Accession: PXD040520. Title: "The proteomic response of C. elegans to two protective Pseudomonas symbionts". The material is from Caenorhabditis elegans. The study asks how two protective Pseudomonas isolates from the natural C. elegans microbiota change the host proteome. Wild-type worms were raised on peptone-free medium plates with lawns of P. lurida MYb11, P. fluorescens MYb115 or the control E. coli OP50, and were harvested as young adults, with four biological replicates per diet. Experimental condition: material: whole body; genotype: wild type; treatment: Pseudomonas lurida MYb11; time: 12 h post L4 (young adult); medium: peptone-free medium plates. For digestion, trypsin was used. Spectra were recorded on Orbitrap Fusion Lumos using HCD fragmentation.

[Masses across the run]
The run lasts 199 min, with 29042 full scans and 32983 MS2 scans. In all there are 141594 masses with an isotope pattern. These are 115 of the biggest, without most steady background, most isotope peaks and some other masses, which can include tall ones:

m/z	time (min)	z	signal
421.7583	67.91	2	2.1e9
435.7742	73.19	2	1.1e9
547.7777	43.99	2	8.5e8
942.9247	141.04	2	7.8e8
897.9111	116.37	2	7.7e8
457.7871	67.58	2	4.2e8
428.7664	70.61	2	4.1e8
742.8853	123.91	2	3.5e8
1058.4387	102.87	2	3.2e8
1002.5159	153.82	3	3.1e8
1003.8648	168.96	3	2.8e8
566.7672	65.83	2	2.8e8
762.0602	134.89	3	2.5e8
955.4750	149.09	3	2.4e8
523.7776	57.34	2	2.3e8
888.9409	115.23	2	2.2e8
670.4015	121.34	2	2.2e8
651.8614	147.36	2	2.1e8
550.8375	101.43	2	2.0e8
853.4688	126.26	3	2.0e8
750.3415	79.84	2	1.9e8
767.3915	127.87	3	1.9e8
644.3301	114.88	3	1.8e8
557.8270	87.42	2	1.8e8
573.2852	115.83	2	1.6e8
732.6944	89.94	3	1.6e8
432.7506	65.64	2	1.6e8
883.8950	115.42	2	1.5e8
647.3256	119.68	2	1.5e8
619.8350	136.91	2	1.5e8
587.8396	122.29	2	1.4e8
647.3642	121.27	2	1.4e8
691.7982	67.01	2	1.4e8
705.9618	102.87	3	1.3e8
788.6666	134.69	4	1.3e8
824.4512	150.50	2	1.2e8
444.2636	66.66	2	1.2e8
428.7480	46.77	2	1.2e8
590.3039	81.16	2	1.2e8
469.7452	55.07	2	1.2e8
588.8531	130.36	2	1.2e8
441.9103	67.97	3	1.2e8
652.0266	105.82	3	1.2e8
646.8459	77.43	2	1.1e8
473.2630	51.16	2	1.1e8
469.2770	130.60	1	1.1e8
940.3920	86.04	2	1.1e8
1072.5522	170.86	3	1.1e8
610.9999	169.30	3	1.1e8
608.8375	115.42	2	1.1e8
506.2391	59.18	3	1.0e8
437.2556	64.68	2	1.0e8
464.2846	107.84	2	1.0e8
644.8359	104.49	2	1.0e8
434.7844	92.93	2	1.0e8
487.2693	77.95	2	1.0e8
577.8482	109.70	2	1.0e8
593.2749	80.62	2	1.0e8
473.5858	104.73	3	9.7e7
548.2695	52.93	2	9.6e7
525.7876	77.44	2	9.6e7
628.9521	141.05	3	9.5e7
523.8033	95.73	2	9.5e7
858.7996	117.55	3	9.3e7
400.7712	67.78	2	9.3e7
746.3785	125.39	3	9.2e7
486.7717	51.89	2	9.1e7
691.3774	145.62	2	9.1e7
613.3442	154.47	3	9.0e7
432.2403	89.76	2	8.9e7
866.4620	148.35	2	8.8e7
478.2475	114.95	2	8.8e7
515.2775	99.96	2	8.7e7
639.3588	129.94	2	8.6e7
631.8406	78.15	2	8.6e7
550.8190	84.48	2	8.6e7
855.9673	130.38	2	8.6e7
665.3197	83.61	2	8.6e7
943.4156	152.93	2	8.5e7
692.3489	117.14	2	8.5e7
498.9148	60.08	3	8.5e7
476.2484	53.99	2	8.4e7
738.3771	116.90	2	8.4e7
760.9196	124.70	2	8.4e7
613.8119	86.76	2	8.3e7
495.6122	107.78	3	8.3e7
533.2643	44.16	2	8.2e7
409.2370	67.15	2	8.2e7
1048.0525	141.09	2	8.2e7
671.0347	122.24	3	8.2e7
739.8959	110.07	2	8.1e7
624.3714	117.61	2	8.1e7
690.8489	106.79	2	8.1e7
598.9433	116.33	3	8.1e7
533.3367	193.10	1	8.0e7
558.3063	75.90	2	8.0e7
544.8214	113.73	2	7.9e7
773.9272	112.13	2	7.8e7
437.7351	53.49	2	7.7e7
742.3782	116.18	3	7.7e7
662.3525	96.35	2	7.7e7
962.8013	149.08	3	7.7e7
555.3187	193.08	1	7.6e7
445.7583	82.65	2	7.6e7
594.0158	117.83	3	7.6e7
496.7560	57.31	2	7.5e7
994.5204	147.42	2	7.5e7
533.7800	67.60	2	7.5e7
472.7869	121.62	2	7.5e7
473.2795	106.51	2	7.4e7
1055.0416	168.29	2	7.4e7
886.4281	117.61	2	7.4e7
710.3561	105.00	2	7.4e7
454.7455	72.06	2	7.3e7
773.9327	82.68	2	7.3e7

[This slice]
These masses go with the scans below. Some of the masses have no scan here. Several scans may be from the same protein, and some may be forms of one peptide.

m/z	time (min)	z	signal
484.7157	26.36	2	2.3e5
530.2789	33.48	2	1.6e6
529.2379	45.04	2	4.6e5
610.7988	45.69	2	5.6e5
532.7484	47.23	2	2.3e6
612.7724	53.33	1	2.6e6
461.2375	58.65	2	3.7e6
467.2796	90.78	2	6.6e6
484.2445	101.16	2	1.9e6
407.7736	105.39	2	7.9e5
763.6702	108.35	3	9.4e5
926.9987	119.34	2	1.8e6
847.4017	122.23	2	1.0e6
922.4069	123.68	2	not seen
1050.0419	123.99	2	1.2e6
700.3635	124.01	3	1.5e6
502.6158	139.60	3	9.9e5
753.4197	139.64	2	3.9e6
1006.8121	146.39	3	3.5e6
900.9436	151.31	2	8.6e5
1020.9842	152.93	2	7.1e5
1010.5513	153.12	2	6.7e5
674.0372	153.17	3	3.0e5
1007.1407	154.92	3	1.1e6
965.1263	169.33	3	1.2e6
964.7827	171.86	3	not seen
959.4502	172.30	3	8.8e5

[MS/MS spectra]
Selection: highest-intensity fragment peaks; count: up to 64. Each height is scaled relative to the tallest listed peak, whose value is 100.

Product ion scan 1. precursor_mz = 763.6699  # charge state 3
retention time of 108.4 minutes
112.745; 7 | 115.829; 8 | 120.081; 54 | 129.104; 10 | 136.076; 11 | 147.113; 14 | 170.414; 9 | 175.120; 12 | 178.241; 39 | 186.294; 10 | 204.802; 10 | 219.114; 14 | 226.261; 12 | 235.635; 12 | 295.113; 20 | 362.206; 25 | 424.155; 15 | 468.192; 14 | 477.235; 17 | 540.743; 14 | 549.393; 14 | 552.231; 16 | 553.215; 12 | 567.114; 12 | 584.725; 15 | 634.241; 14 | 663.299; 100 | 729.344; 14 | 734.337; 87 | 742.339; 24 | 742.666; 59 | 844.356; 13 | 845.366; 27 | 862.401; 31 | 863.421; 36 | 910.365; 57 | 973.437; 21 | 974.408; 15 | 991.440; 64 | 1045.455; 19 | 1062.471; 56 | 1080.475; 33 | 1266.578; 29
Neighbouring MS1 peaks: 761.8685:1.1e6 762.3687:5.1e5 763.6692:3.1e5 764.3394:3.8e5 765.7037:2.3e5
Assignment: M[Oxidation]FEQTGAELGFAEQAGEDSQK - 0.99
Identified fragments: {"imm F": 120.081, "y1-H2O": 129.104, "y1": 147.113, "int. FA": 219.114, "b2": 295.113, "y3": 362.206, "b3": 424.155, "y4": 477.235, "y6": 663.299, "y7": 734.337, "precursor-CH4SO+++": 742.339, "y8-NH3": 845.366, "y8": 862.401, "b8": 910.365, "y9-H2O": 973.437, "y9-NH3": 974.408, "y9": 991.440, "y10-NH3": 1045.455, "y10": 1062.471, "b10": 1080.475, "y12": 1266.578}

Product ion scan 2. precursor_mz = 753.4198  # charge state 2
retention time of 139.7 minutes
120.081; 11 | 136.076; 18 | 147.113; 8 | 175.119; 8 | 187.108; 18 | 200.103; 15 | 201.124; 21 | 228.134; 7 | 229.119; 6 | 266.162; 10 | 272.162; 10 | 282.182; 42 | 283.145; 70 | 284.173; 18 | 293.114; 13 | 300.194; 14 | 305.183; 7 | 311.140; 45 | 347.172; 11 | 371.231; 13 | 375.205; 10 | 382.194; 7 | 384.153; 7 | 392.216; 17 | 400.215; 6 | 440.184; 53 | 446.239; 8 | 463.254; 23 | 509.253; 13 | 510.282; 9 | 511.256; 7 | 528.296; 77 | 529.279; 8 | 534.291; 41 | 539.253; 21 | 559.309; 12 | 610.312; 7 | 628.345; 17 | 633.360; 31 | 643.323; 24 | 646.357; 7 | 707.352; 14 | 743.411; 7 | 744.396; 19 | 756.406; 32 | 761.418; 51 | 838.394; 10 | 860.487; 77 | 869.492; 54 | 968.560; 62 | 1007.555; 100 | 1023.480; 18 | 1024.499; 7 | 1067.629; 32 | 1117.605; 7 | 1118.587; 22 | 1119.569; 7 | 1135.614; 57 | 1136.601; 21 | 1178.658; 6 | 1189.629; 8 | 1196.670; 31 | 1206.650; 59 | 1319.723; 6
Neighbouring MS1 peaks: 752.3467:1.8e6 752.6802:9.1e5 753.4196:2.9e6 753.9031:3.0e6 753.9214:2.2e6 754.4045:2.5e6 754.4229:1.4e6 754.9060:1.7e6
Assignment: VSIAQFVQVAASSAK - 0.99
Identified fragments: {"imm F": 120.081, "y1": 147.113, "b2": 187.108, "int. AQ": 200.103, "y2-NH3": 201.124, "int. VQ": 228.134, "int. SIA": 272.162, "b3-H2O": 282.182, "b3": 300.194, "y3": 305.183, "int. AQF": 347.172, "b4": 371.231, "int. QFV": 375.205, "y4": 392.216, "int. AQFV": 446.239, "y5": 463.254, "y6": 534.291, "y11-H2O++": 559.309, "b6-H2O": 628.345, "y7": 633.360, "b6": 646.357, "y8-H2O": 743.411, "y8-NH3": 744.396, "y8": 761.418, "y9": 860.487, "y10": 1007.555, "y11-H2O": 1117.605, "y11-NH3": 1118.587, "y11": 1135.614, "y12-NH3": 1189.629, "y12": 1206.650}
Likely interfering peptide: FYEVVLIDPFHK, charge 2, m/z 753.90; its peaks: y2 284.173, b2 311.140, b3 440.184, y4 528.296, b4 539.253, y5 643.323, y6 756.406, y7 869.492, y8 968.560, y9 1067.629, y10 1196.670

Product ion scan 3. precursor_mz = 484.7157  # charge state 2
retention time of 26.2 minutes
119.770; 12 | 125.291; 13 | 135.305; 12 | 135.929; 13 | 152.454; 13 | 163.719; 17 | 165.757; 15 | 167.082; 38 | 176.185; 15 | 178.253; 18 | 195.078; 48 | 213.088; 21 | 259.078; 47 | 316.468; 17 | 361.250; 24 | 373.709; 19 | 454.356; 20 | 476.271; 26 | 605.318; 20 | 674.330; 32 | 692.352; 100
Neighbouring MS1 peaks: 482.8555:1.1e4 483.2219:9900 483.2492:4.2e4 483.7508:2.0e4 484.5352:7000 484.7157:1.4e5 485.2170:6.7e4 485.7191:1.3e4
Assignment: EM[Oxidation]SEDTLK - 0.99
Identified fragments: {"b2-CH4SO": 213.088, "b2-H2O": 259.078, "y3": 361.250, "y4": 476.271, "y5": 605.318, "y6-H2O": 674.330, "y6": 692.352}

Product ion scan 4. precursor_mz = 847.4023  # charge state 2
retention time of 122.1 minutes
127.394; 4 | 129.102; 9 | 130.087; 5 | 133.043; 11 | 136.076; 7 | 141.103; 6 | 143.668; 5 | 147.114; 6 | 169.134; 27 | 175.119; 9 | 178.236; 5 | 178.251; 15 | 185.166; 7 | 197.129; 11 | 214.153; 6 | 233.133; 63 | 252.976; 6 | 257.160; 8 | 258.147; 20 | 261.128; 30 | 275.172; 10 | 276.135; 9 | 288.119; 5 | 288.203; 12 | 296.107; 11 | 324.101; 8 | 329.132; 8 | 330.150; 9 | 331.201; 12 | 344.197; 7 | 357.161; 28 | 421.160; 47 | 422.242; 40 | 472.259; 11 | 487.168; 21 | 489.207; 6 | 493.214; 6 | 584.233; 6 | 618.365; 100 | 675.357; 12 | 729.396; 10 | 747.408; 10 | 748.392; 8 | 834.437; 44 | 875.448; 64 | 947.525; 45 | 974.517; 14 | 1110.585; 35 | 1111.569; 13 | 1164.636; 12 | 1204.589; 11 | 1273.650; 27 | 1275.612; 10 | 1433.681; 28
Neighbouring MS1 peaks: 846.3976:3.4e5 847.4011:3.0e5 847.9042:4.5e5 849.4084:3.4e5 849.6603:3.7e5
Assignment: M[Oxidation]LC[Carbamidomethyl]YYLSEPVFQK - 0.99
Identified fragments: {"y1-H2O": 129.102, "y1-NH3": 130.087, "imm C(cam)": 133.043, "imm Y": 136.076, "y1": 147.114, "b2-CH4SO": 197.129, "a2": 233.133, "y2-H2O": 257.160, "y2-NH3": 258.147, "b2": 261.128, "y2": 275.172, "int. FQ": 276.135, "int. C[Carbamidomethyl]Y-CO": 296.107, "int. C[Carbamidomethyl]Y": 324.101, "int. PVF": 344.197, "b3-CH4SO": 357.161, "b3": 421.160, "y3": 422.242, "int. PVFQ": 472.259, "int. C[Carbamidomethyl]YY": 487.168, "y5": 618.365, "y6-H2O": 729.396, "y6": 747.408, "y7": 834.437, "y8": 947.525, "y9": 1110.585, "y10": 1273.650, "y11": 1433.681}

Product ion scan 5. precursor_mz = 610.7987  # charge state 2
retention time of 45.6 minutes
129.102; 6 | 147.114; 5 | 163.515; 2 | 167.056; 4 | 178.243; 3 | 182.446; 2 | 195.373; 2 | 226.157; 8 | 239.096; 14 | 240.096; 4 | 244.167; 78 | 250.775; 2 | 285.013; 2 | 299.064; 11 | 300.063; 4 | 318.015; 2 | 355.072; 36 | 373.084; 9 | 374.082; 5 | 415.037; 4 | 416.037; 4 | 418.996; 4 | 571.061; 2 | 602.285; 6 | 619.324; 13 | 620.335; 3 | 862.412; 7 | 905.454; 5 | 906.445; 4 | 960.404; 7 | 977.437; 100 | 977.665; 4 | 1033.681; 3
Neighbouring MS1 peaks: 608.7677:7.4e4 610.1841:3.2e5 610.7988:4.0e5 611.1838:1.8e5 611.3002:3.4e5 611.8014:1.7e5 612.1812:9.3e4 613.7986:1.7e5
Assignment: RFISDGGEDPK - 0.90
Identified fragments: {"y1-H2O": 129.102, "y1": 147.114, "y2-H2O": 226.157, "y2": 244.167, "y6": 602.285, "b5": 619.324, "b8": 862.412, "b9-NH3": 960.404, "b9": 977.437}

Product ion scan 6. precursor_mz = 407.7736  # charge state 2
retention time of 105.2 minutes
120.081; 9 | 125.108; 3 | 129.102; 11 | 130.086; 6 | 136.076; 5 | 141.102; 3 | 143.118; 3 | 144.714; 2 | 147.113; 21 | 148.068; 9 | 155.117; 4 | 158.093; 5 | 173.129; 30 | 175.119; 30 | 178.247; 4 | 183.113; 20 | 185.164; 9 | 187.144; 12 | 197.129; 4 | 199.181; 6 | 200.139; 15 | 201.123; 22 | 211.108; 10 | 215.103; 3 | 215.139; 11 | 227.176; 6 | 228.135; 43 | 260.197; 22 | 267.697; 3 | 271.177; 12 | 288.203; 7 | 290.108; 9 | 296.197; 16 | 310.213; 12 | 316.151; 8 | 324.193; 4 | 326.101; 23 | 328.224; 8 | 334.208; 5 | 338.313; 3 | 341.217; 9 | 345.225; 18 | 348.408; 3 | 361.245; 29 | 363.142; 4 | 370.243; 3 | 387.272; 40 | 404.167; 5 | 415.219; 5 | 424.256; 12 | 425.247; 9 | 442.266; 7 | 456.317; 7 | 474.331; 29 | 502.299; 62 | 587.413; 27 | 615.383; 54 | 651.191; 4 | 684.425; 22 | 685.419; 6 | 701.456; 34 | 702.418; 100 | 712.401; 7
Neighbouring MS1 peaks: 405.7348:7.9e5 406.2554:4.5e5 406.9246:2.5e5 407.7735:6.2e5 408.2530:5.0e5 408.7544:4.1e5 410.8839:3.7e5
Assignment: LNILTIK - 0.99
Identified fragments: {"y1-H2O": 129.102, "y1-NH3": 130.086, "y1": 147.113, "a2": 200.139, "b2-NH3": 211.108, "b2": 228.135, "y2": 260.197, "int. ILT-H2O": 310.213, "b3-NH3": 324.193, "int. ILT": 328.224, "b3": 341.217, "y3": 361.245, "int. NILT": 442.266, "y4-H2O": 456.317, "y4": 474.331, "y5": 587.413, "y6-NH3": 684.425, "y6": 701.456}

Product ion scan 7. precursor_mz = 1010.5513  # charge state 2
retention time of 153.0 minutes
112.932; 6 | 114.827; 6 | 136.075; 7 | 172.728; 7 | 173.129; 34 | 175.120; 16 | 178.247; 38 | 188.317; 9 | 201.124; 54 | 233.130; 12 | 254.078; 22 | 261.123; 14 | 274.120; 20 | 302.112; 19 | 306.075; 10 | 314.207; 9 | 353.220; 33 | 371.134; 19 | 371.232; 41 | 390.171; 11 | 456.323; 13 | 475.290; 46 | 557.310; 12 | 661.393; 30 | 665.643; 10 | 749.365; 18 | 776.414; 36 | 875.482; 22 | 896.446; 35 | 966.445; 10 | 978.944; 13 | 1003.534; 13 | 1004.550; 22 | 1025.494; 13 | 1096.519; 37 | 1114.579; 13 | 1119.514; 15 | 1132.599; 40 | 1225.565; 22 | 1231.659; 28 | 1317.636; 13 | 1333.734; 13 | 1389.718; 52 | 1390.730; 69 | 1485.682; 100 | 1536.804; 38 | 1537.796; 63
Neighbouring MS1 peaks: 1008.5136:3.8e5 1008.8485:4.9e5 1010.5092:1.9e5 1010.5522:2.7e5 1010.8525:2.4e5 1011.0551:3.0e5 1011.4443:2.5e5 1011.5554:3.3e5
Assignment: TVLGIFGTVEQVDSVTGGLK - 0.99
Identified fragments: {"a2": 173.129, "b2": 201.124, "b3": 314.207, "b4-H2O": 353.220, "b4": 371.232, "y5": 475.290, "y7": 661.393, "y8": 776.414, "y9": 875.482, "y10": 1003.534, "y11-H2O": 1114.579, "y11": 1132.599, "y12": 1231.659, "y14": 1389.718, "y14 iso1": 1390.730, "y15": 1536.804, "y15 iso1": 1537.796}
Likely interfering peptide: DWSFPYEAEFGFQGGQR, charge 2, m/z 1010.94; its peaks: y1 175.120, b2 302.112, y8 896.446, y10 1096.519, y11 1225.565, y13 1485.682

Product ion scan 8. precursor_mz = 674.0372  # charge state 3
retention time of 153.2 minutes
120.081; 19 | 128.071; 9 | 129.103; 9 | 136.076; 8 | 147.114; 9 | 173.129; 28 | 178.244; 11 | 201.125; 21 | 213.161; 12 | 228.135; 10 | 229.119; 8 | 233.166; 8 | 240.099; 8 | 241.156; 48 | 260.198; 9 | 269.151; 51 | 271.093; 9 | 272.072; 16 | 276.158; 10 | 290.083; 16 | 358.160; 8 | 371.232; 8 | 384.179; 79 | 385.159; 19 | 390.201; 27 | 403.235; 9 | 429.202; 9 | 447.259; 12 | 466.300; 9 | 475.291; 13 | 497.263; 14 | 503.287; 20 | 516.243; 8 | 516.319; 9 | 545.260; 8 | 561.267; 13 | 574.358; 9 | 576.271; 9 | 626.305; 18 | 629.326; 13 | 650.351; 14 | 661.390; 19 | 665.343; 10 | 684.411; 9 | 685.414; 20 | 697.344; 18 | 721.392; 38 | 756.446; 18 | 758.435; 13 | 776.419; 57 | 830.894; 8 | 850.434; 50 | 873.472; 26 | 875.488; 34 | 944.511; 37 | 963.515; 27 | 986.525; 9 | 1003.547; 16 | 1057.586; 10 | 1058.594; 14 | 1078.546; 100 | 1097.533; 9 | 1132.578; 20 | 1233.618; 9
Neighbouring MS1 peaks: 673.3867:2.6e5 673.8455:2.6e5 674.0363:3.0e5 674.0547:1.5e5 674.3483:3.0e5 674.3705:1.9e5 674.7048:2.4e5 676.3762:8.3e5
The same neutral mass as scan 7, at another charge and at about the same time. Recurring here: that scan's b2, b4, y5, y7, y8, y9 and y10.
Assignment: TVLGIFGTVEQVDSVTGGLK - 0.99
Identified fragments: {"imm F": 120.081, "y1-H2O": 129.103, "y1": 147.114, "a2": 173.129, "b2": 201.125, "int. GGL": 228.135, "y2": 260.198, "b4": 371.232, "b5-H2O": 466.300, "y5": 475.291, "y6": 574.358, "y7": 661.390, "y8": 776.419, "y9": 875.488, "y10-NH3": 986.525, "y10": 1003.547}

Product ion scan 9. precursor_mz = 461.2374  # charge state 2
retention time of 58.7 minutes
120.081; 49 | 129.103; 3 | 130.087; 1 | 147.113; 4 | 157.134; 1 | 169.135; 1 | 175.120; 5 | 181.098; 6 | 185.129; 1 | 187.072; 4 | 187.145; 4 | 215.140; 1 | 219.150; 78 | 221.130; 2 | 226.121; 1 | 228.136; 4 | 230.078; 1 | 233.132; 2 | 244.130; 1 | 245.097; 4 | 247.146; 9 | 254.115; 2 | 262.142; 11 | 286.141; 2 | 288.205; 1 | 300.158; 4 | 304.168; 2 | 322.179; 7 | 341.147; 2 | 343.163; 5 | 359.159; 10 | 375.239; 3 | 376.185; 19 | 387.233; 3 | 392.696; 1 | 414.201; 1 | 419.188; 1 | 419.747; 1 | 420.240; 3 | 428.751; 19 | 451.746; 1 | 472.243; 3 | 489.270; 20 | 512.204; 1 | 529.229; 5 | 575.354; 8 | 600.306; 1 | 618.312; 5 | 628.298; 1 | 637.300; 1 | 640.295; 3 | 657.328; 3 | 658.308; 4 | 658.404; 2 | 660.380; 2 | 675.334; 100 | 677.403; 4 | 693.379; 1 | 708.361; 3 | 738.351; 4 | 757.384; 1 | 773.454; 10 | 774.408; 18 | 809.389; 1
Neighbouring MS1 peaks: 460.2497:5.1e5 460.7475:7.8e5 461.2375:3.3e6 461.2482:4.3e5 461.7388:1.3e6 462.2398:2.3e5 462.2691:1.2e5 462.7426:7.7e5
Assignment: FVGELNDK - 0.99
Identified fragments: {"imm F": 120.081, "y1-H2O": 129.103, "y1-NH3": 130.087, "y1": 147.113, "int. GE": 187.072, "a2": 219.150, "int. LN": 228.136, "int. ND": 230.078, "y2-H2O": 244.130, "b2": 247.146, "y2": 262.142, "int. VGE": 286.141, "int. GEL": 300.158, "b3": 304.168, "int. LND": 343.163, "y3-NH3": 359.159, "y3": 376.185, "int. GELN": 414.201, "y4-NH3": 472.243, "y4": 489.270, "y5-H2O": 600.306, "y5": 618.312, "y6-H2O": 657.328, "y6-NH3": 658.308, "y6": 675.334, "y7-NH3": 757.384, "y7": 774.408}

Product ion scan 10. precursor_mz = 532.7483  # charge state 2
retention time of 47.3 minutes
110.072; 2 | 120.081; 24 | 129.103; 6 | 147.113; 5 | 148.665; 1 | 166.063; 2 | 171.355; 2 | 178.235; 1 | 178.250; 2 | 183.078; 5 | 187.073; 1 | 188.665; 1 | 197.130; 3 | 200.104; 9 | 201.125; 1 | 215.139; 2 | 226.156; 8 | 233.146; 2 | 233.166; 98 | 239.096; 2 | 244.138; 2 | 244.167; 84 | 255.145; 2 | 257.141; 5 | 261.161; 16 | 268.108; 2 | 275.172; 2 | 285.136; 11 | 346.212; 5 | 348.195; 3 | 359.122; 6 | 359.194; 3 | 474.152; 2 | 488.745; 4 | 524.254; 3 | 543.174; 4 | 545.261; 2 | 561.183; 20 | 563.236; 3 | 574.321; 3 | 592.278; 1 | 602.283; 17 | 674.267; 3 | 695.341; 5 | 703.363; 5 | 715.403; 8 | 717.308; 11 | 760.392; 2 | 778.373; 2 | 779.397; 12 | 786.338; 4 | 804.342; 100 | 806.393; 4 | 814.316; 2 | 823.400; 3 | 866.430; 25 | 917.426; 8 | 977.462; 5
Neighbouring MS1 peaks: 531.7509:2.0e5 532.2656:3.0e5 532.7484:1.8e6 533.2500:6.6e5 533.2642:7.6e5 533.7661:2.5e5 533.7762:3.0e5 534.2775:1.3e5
Against scan 5, the neutral mass is about 156.10 Da lighter. The peaks in common include that scan's y1, y2 and y6.
Assignment: FISDGGEDPK - 0.99
Identified fragments: {"imm F": 120.081, "y1-H2O": 129.103, "y1": 147.113, "int. GE": 187.073, "int. IS": 201.125, "y2-H2O": 226.156, "a2": 233.166, "y2": 244.167, "b2": 261.161, "b3": 348.195, "int. DGGE": 359.122, "y3": 359.194, "y5": 545.261, "y6": 602.283, "y7": 717.308, "y8-H2O": 786.338, "y8": 804.342, "y9": 917.426}

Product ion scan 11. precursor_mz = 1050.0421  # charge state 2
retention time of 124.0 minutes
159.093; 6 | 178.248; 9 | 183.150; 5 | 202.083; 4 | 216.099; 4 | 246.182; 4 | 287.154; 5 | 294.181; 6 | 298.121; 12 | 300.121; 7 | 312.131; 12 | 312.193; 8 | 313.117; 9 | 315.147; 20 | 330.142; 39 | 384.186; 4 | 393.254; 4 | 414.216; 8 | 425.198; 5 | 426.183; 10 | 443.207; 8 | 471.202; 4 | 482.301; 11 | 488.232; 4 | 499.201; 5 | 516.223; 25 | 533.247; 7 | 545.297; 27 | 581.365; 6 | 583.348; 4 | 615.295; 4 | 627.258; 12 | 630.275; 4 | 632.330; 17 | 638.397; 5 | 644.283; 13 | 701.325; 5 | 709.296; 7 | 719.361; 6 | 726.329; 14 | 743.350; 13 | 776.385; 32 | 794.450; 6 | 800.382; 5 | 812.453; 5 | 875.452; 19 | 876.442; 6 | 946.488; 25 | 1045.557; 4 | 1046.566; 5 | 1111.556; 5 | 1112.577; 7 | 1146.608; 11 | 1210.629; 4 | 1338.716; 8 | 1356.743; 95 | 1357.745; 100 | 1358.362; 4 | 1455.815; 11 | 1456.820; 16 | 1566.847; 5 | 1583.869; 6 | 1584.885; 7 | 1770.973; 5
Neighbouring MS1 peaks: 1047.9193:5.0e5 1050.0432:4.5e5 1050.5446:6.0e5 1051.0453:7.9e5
Assignment: NSQWQVPITVAVGSSPSDVK - 0.99
Identified fragments: {"imm W": 159.093, "b2": 202.083, "int. SQ": 216.099, "y2": 246.182, "int. QW-CO": 287.154, "int. PIT-H2O": 294.181, "int. PSD": 300.121, "b3-H2O": 312.131, "int. PIT": 312.193, "b3-NH3": 313.117, "int. QW": 315.147, "b3": 330.142, "int. WQV": 414.216, "int. QWQ": 443.207, "int. PITVA": 482.301, "b4-NH3": 499.201, "b4": 516.223, "y5": 545.297, "int. PITVAV": 581.365, "b5-NH3": 627.258, "y6": 632.330, "b5": 644.283, "y7": 719.361, "b6-NH3": 726.329, "b6": 743.350, "y8": 776.385, "y9": 875.452, "y10": 946.488, "y11": 1045.557, "y11 iso1": 1046.566, "y12": 1146.608, "y14": 1356.743, "y14 iso1": 1357.745, "y15": 1455.815, "y15 iso1": 1456.820, "y16-NH3": 1566.847, "y16": 1583.869, "y16 iso1": 1584.885}

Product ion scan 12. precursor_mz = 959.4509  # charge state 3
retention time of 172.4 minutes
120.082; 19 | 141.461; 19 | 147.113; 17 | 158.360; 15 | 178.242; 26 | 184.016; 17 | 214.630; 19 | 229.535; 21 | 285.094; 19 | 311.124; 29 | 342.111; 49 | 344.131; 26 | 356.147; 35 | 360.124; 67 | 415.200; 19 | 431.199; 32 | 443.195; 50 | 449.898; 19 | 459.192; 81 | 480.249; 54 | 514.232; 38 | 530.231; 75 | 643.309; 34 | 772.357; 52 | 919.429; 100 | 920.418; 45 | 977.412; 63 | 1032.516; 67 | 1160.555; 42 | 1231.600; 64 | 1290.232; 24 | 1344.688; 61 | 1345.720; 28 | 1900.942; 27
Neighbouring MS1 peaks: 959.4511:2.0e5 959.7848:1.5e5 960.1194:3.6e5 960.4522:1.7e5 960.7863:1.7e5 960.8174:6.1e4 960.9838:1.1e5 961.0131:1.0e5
Assignment: [Gln->pyro-Glu]-QTM[Oxidation]VAMSQTPEESLLAQLFEYGFEK - 0.99
Identified fragments: {"imm F": 120.082, "y1": 147.113, "b3-H2O": 342.111, "int. PEE": 356.147, "b3": 360.124, "a4": 431.199, "b4": 459.192, "y4": 480.249, "b5": 530.231, "y5": 643.309, "y6": 772.357, "y7": 919.429, "b9": 977.412, "y8": 1032.516, "y9": 1160.555, "y10": 1231.600, "y11": 1344.688}

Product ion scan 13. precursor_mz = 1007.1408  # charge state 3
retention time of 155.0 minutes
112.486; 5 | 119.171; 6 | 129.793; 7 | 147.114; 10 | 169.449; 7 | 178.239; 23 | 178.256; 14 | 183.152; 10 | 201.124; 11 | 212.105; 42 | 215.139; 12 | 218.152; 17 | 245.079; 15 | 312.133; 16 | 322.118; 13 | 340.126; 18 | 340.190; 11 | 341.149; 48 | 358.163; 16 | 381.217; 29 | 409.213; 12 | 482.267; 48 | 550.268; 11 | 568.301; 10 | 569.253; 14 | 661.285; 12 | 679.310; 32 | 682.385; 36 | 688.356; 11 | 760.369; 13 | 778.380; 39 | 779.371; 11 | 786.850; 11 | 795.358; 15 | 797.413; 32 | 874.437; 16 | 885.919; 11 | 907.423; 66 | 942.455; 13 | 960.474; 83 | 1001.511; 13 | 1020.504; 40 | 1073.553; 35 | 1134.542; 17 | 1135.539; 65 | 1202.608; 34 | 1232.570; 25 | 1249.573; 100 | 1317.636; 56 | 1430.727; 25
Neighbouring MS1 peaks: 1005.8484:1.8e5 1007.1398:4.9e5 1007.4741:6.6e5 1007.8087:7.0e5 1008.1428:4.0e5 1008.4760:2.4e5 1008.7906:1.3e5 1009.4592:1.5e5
Assignment: N[Deamidated]SHPIEVEIDNPNELDEIYDSITYAK - 0.98
Identified fragments: {"y1": 147.114, "y2-NH3": 201.124, "int. NP": 212.105, "int. IT": 215.139, "y2": 218.152, "int. DE": 245.079, "a3": 312.133, "b3-H2O": 322.118, "b3": 340.126, "int. PIE": 340.190, "int. PNE": 341.149, "int. EVE": 358.163, "y3": 381.217, "y4": 482.267, "b5": 550.268, "int. PIEVE": 568.301, "b6": 679.310, "y6": 682.385, "b7-H2O": 760.369, "b7": 778.380, "b14-NH3++": 786.850, "b14++": 795.358, "y7": 797.413, "b8": 907.423, "y8-H2O": 942.455, "y8": 960.474, "b9": 1020.504, "y9": 1073.553, "b10": 1135.539, "y10": 1202.608, "b11-NH3": 1232.570, "b11": 1249.573, "y11": 1317.636, "y12": 1430.727}

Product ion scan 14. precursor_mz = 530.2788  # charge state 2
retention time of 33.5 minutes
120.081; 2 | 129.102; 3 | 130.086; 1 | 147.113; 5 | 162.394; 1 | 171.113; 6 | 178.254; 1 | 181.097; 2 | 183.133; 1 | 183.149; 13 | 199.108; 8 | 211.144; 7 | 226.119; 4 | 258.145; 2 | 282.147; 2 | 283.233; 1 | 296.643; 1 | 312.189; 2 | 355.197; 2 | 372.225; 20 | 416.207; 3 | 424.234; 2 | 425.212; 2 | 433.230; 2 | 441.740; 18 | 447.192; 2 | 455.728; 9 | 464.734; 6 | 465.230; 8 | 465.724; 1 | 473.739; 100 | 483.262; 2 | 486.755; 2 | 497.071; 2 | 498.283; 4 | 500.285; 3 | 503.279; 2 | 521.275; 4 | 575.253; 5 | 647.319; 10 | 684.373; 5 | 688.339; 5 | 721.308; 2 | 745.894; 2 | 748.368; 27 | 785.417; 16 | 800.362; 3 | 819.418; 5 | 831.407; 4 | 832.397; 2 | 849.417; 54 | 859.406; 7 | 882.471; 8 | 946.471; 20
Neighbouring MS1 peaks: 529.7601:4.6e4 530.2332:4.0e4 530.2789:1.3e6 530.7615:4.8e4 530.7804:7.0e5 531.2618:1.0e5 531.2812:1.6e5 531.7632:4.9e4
Assignment: LPTTM[Oxidation]QPQK - 0.99
Identified fragments: {"y1-H2O": 129.102, "y1-NH3": 130.086, "y1": 147.113, "int. PT-CO": 171.113, "int. PT-H2O": 181.097, "a2": 183.149, "int. PT": 199.108, "b2": 211.144, "int. QP": 226.119, "y2-NH3": 258.145, "b3": 312.189, "y3-NH3": 355.197, "y3": 372.225, "y7-H2O++": 416.207, "y7++": 425.212, "y8-CH4SO++": 441.740, "int. PTTM[Oxidation]": 447.192, "y8-H2O++": 464.734, "y8-NH3++": 465.230, "y8++": 473.739, "y4-NH3": 483.262, "precursor-CH4SO++": 498.283, "y4": 500.285, "precursor-H2O++": 521.275, "int. PTTM[Oxidation]Q": 575.253, "y5": 647.319, "y6-CH4SO": 684.373, "b6": 688.339, "y6": 748.368, "y7-CH4SO": 785.417, "y7-H2O": 831.407, "y7-NH3": 832.397, "y7": 849.417, "y8-CH4SO": 882.471, "y8": 946.471}

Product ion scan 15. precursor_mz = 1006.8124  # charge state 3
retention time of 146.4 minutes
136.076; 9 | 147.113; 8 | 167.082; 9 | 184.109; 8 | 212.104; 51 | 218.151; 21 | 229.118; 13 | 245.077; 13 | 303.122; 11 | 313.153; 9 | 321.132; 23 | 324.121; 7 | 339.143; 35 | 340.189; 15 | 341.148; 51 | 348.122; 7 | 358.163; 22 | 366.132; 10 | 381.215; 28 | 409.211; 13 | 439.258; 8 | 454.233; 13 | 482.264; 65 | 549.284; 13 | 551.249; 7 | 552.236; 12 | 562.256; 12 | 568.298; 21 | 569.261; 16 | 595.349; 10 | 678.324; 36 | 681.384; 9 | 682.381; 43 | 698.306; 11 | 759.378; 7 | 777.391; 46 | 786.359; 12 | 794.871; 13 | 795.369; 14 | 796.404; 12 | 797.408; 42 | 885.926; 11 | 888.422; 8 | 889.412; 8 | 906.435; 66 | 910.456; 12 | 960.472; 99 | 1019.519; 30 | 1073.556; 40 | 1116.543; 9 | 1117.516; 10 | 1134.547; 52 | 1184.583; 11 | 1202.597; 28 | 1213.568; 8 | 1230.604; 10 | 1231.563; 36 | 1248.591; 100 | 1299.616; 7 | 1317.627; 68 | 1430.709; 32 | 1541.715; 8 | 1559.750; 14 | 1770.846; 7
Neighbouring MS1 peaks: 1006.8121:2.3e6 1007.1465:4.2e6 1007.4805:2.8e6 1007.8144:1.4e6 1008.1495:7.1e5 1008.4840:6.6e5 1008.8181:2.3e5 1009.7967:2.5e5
Compared with scan 13, the neutral mass is about 0.99 Da lighter. The peaks in common include that scan's y4, y6, y7, y8, y9, y10, y11 and y12. Shifted by that mass: scan 13's b3 to 339.143, b5 to 549.284, b6 to 678.324, b7 to 777.391, b8 to 906.435.
Assignment: NSHPIEVEIDNPNELDEIYDSITYAK - 0.99
Identified fragments: {"imm Y": 136.076, "y1": 147.113, "int. NP-CO": 184.109, "int. NP": 212.104, "y2": 218.151, "int. EV": 229.118, "int. DE": 245.077, "b3-H2O": 321.132, "b3": 339.143, "int. PIE": 340.189, "int. PNE": 341.148, "int. YDS-H2O": 348.122, "int. EVE": 358.163, "int. YDS": 366.132, "y3": 381.215, "int. PIEV": 439.258, "int. PNEL": 454.233, "y4": 482.264, "b5": 549.284, "int. PIEVE": 568.298, "int. PNELD": 569.261, "y5": 595.349, "b6": 678.324, "int. PIEVEI": 681.384, "y6": 682.381, "int. PNELDE": 698.306, "b7-H2O": 759.378, "b7": 777.391, "b14-NH3++": 786.359, "b14++": 794.871, "b14++ iso1": 795.369, "y7": 797.408, "y15++": 885.926, "b8-H2O": 888.422, "b8-NH3": 889.412, "b8": 906.435, "y8": 960.472, "b9": 1019.519, "y9": 1073.556, "b10-H2O": 1116.543, "b10-NH3": 1117.516, "b10": 1134.547, "y10-H2O": 1184.583, "y10": 1202.597, "b11-NH3": 1231.563, "b11": 1248.591, "y11-H2O": 1299.616, "y11": 1317.627, "y12": 1430.709, "y13": 1559.750, "y15": 1770.846}

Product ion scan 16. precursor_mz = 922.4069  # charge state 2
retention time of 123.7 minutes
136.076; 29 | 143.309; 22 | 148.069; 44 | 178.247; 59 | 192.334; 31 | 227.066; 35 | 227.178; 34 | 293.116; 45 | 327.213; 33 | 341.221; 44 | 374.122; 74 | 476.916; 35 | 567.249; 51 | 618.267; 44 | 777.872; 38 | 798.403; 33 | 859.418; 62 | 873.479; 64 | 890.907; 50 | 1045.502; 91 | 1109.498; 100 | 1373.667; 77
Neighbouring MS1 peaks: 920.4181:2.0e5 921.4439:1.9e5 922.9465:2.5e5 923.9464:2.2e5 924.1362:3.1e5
Assignment: EDEYVVWGAIDEGM[Oxidation]SK - 0.60
Identified fragments: {"imm Y": 136.076, "b2-H2O": 227.066, "b3": 374.122, "y5": 567.249, "y9-CH4SO": 859.418, "y10": 1109.498}

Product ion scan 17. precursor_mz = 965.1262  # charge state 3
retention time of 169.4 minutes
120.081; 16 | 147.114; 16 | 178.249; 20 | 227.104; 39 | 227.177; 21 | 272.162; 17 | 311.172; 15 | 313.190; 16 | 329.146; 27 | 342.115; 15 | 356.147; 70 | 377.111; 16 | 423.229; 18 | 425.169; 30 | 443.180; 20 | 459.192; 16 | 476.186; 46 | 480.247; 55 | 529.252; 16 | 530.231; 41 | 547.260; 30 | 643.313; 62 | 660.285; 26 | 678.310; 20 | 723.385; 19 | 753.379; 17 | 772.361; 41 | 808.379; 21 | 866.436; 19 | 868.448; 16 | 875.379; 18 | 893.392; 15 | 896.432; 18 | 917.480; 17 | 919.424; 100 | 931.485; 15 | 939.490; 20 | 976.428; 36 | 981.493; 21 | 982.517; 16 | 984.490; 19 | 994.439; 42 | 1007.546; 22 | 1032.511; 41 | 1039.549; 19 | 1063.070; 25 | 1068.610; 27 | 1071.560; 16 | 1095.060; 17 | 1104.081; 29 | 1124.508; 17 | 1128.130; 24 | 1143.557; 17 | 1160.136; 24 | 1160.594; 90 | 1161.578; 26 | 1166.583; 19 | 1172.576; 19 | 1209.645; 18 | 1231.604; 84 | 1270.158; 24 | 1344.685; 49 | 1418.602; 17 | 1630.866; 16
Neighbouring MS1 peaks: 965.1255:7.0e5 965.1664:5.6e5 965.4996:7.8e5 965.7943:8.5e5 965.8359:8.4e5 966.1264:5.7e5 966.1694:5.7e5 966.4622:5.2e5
Relative to scan 12, this peptide measures about 17.03 Da heavier. Recurring here: that scan's y1, y4, y5, y6, y7, y8, y10 and y11. Shifted by that mass: that scan's b5 to 547.260, b9 to 994.439.
Assignment: QTM[Oxidation]VAMSQTPEESLLAQLFEYGFEK - 0.99
Identified fragments: {"imm F": 120.081, "y1": 147.114, "int. PE": 227.104, "int. LL": 227.177, "int. LAQ": 313.190, "int. PEE": 356.147, "y3": 423.229, "int. PEES": 443.180, "b4-NH3": 459.192, "y4": 480.247, "b5-H2O": 529.252, "b5-NH3": 530.231, "b5": 547.260, "y5": 643.313, "b6-H2O": 660.285, "b6": 678.310, "y6": 772.361, "b8-H2O": 875.379, "b8": 893.392, "y7": 919.424, "b9-H2O": 976.428, "b9": 994.439, "y8": 1032.511, "y9-NH3": 1143.557, "y10": 1231.604, "y11": 1344.685, "b13-H2O": 1418.602}
Likely interfering peptide: VDNM[Oxidation]VIQSIALLDQLDKDINLFGM[Oxidation]R, charge 3, m/z 965.17; its peaks: b3 329.146, b4 476.186, y6 753.379, y8 981.493

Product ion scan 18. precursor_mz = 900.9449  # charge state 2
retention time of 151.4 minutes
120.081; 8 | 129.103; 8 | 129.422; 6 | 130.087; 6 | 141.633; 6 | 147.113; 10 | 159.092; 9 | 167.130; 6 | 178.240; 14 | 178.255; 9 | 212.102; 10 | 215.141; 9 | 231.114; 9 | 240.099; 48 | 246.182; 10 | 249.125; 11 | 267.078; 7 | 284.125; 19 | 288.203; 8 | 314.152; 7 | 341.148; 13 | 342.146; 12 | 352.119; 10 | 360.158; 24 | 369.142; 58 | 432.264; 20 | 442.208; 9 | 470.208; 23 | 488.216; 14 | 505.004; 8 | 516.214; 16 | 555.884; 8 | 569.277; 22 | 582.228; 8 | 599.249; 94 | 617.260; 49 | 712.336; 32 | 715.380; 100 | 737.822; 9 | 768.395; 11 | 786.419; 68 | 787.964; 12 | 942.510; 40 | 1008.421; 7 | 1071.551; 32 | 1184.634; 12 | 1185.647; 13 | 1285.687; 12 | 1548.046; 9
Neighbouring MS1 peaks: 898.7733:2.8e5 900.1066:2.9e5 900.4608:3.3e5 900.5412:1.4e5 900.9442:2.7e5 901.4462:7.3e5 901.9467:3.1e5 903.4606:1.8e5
Assignment: [Gln->pyro-Glu]-QQEFTIEGVAPGEWVK - 0.99
Identified fragments: {"imm F": 120.081, "y1-H2O": 129.103, "y1-NH3": 130.087, "y1": 147.113, "imm W": 159.092, "a2": 212.102, "int. TI": 215.141, "int. FT-H2O": 231.114, "b2": 240.099, "y2": 246.182, "int. FT": 249.125, "int. PGE": 284.125, "a3": 341.148, "b3-NH3": 352.119, "b3": 369.142, "y3": 432.264, "int. PGEW": 470.208, "a4": 488.216, "b4": 516.214, "int. PGEWV": 569.277, "b5-H2O": 599.249, "b5": 617.260, "b6-H2O": 712.336, "y6": 715.380, "y7": 786.419, "y9": 942.510, "y10": 1071.551, "y11": 1184.634, "y11 iso1": 1185.647, "y12": 1285.687}

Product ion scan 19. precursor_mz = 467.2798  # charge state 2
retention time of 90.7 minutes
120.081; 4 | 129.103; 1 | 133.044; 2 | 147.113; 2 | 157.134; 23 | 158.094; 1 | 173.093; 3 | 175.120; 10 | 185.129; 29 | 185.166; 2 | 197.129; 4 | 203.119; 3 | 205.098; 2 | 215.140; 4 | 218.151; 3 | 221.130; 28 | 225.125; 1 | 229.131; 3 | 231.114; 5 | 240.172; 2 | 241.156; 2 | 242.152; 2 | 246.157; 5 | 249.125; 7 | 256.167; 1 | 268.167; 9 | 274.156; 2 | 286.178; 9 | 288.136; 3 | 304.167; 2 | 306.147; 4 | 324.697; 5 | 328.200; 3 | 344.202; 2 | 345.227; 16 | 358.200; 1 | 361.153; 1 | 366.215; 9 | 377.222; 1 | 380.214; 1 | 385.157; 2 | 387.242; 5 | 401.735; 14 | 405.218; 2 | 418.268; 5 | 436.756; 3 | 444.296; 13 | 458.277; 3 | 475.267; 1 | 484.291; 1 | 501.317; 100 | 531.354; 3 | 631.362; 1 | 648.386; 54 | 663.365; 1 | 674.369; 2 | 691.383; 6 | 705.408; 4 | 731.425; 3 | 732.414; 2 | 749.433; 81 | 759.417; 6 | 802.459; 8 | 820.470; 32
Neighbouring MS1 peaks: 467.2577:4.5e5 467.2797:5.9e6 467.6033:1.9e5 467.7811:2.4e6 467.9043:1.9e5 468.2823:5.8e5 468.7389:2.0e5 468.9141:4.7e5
Assignment: LATFGVVAR - 0.99
Identified fragments: {"imm F": 120.081, "a2": 157.134, "y1-NH3": 158.094, "int. AT": 173.093, "y1": 175.120, "b2": 185.129, "int. FG": 205.098, "int. TF-CO": 221.130, "y2-NH3": 229.131, "int. TF-H2O": 231.114, "y2": 246.157, "int. TF": 249.125, "int. GVV": 256.167, "b3-H2O": 268.167, "b3": 286.178, "int. TFG-H2O": 288.136, "int. FGV": 304.167, "int. TFG": 306.147, "y6++": 324.697, "y3-NH3": 328.200, "y3": 345.227, "y7-H2O++": 366.215, "y8-H2O++": 401.735, "int. TFGV": 405.218, "y4": 444.296, "precursor-H2O++": 458.277, "y5-NH3": 484.291, "y5": 501.317, "y6-NH3": 631.362, "y6": 648.386, "y7-H2O": 731.425, "y7-NH3": 732.414, "y7": 749.433, "y8-H2O": 802.459, "y8": 820.470}

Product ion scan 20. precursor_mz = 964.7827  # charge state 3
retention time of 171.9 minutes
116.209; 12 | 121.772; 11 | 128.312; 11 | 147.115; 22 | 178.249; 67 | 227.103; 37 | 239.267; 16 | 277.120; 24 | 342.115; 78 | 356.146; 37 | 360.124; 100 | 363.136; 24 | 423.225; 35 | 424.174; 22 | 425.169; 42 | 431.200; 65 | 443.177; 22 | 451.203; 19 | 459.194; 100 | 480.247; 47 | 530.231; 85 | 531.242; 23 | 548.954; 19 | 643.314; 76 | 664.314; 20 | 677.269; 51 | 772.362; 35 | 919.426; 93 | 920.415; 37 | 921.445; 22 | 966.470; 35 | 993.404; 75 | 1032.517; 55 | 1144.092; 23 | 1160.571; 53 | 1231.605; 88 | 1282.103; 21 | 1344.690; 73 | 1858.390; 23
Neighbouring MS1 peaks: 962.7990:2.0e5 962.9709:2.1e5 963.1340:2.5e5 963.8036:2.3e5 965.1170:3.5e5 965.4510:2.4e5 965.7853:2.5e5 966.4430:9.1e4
Against scan 12, the neutral mass is about 16.00 Da heavier. Recurring here: that scan's y4, y5, y6, y7, y8, y9, y10 and y11. Shifted by that mass: scan 12's b9 to 993.404.
Assignment: [Gln->pyro-Glu]-QTM[Oxidation]VAM[Oxidation]SQTPEESLLAQLFEYGFEK - 0.99
Identified fragments: {"y1": 147.115, "int. PE": 227.103, "int. FE": 277.120, "b3-H2O": 342.115, "int. PEE": 356.146, "b3": 360.124, "int. M[Oxidation]SQ": 363.136, "y3": 423.225, "a4": 431.200, "int. PEES": 443.177, "b4": 459.194, "y4": 480.247, "b5": 530.231, "y5": 643.314, "b6": 677.269, "y6": 772.362, "y7": 919.426, "b9": 993.404, "y8": 1032.517, "y9": 1160.571, "y10": 1231.605, "y11": 1344.690}

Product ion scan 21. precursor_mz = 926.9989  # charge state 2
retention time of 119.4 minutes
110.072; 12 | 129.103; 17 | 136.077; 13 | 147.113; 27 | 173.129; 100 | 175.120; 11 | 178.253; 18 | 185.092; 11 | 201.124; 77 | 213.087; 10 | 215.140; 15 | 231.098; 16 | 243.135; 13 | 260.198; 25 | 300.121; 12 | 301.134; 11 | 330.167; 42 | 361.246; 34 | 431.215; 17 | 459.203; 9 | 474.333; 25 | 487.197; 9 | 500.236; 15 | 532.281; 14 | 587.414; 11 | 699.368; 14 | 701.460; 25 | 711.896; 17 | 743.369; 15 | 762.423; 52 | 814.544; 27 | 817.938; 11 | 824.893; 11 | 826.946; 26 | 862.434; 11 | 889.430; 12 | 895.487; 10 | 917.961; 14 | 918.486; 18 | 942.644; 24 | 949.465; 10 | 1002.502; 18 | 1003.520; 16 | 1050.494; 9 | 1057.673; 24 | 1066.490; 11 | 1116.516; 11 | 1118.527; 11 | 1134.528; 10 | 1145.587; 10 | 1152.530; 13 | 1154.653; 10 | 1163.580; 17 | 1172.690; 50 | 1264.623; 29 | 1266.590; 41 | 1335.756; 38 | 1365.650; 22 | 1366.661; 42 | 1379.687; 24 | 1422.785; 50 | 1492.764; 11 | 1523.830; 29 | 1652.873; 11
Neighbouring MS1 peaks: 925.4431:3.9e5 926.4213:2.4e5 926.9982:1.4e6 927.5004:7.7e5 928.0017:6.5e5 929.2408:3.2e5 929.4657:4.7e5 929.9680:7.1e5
Relative to scan 6, this peptide measures about 1038.45 Da heavier. Shared peaks include scan 6's y1, y2, y3, y4, y5 and y6. Shifted by that mass: that scan's b2 to 1266.590 (b11 here), b3 to 1379.687 (b12 here).
Assignment: SLETSYDDKLNILTIK - 0.99
Identified fragments: {"y1-H2O": 129.103, "imm Y": 136.077, "y1": 147.113, "a2": 173.129, "b2": 201.124, "int. ET-H2O": 213.087, "int. LT": 215.140, "int. ET": 231.098, "int. LE": 243.135, "y2": 260.198, "b3": 330.167, "y3": 361.246, "b4": 431.215, "y4": 474.333, "b5-H2O": 500.236, "y5": 587.414, "y6": 701.460, "y12++": 711.896, "y13++": 762.423, "y7": 814.544, "y14-H2O++": 817.938, "y14++": 826.946, "precursor-NH3++": 918.486, "y8": 942.644, "y9": 1057.673, "b10-H2O": 1134.528, "b10": 1152.530, "y10": 1172.690, "b11": 1266.590, "y11": 1335.756, "b12": 1379.687, "y12": 1422.785, "b13": 1492.764, "y13": 1523.830, "y14": 1652.873}

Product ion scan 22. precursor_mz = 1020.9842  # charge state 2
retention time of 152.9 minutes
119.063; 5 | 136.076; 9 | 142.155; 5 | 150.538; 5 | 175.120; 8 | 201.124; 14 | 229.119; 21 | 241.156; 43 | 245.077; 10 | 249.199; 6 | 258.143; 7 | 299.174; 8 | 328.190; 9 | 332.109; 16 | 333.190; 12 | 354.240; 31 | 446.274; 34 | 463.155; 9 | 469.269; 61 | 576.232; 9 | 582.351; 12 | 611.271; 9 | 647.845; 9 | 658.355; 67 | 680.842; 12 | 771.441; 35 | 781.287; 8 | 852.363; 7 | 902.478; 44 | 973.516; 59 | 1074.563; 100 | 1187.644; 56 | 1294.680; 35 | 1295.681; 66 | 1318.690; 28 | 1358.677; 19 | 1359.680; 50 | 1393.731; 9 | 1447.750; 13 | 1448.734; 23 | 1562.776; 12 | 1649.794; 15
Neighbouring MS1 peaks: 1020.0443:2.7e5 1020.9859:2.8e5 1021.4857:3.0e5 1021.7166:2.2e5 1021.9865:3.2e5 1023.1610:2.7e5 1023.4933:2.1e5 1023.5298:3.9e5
Assignment: VEYSDEMLTAMLPDIASR - 0.99
Identified fragments: {"imm Y": 136.076, "y1": 175.120, "a2": 201.124, "b2": 229.119, "int. DE": 245.077, "int. SDE": 332.109, "y3": 333.190, "y4": 446.274, "b5-H2O": 576.232, "y6": 658.355, "y7": 771.441, "y8": 902.478, "y9": 973.516, "y10": 1074.563, "y11": 1187.644, "y12": 1318.690, "y13": 1447.750, "y14": 1562.776, "y15": 1649.794}

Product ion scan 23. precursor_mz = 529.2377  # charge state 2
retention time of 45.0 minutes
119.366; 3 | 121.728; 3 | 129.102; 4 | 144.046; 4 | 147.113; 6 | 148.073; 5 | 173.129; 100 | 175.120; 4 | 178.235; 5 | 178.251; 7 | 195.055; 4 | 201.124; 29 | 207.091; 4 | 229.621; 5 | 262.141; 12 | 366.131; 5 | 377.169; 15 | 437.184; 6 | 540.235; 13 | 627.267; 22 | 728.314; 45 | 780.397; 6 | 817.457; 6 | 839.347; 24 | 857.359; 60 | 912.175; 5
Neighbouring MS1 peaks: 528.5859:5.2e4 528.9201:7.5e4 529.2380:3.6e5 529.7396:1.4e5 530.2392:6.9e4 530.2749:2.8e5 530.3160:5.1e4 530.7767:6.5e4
Relative to scan 21, this peptide measures about 795.52 Da lighter. Recurring here: that scan's b2 and y1. Moved by the same mass: that scan's y10 to 377.169 (y3 here), y11 to 540.235 (y4 here), y12 to 627.267 (y5 here), y13 to 728.314 (y6 here), y14 to 857.359 (y7 here).
Assignment: SLETSYDDK - 0.99
Identified fragments: {"y1-H2O": 129.102, "y1": 147.113, "a2": 173.129, "b2": 201.124, "y2": 262.141, "int. SYD": 366.131, "y3": 377.169, "y4": 540.235, "y5": 627.267, "y6": 728.314, "y7-H2O": 839.347, "y7": 857.359}

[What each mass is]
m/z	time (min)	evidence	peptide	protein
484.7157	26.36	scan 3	EM[Oxidation]SEDTLK	pam-1
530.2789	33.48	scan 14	LPTTM[Oxidation]QPQK	pam-1
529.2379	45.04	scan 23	SLETSYDDK	pam-1
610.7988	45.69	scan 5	RFISDGGEDPK	pam-1
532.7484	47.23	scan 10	FISDGGEDPK	pam-1
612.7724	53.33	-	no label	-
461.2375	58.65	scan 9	FVGELNDK	pam-1
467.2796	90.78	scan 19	LATFGVVAR	pam-1
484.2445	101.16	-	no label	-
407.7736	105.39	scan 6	LNILTIK	pam-1
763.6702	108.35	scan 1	M[Oxidation]FEQTGAELGFAEQAGEDSQK	pam-1
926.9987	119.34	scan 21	SLETSYDDKLNILTIK	pam-1
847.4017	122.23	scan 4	M[Oxidation]LC[Carbamidomethyl]YYLSEPVFQK	pam-1
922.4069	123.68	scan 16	EDEYVVWGAIDEGM[Oxidation]SK (uncertain)	pam-1, if the peptide is right
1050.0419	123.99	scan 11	NSQWQVPITVAVGSSPSDVK	pam-1
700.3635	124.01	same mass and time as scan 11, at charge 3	NSQWQVPITVAVGSSPSDVK	pam-1
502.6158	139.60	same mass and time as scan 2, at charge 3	VSIAQFVQVAASSAK	pam-1
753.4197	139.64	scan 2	VSIAQFVQVAASSAK	pam-1
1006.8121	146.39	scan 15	NSHPIEVEIDNPNELDEIYDSITYAK	pam-1
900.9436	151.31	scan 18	[Gln->pyro-Glu]-QQEFTIEGVAPGEWVK	pam-1
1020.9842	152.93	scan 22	VEYSDEMLTAMLPDIASR	pam-1
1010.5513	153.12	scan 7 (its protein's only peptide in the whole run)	TVLGIFGTVEQVDSVTGGLK	C24G6.8 (rests on one peptide)
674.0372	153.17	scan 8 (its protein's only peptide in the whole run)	TVLGIFGTVEQVDSVTGGLK	C24G6.8 (rests on one peptide)
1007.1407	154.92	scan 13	N[Deamidated]SHPIEVEIDNPNELDEIYDSITYAK	pam-1
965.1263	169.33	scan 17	QTM[Oxidation]VAMSQTPEESLLAQLFEYGFEK	pam-1
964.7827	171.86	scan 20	[Gln->pyro-Glu]-QTM[Oxidation]VAM[Oxidation]SQTPEESLLAQLFEYGFEK	pam-1
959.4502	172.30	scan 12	[Gln->pyro-Glu]-QTM[Oxidation]VAMSQTPEESLLAQLFEYGFEK	pam-1

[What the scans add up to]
- Scans 1, 2, 3, 4, 5, 6, 9, 10, 11, 12, 13, 14, 15, 17, 18, 19, 20, 21, 22 and 23: 17 peptides of Puromycin-sensitive aminopeptidase (pam-1, Q4TT88). These scans cover residues 143-167, 174-181, 440-465, 472-484, 550-580, 589-604, 615-632, 655-669, 692-699, 708-728, 771-779 and 804-828 of its 948 residues. Scan 16 may belong here too.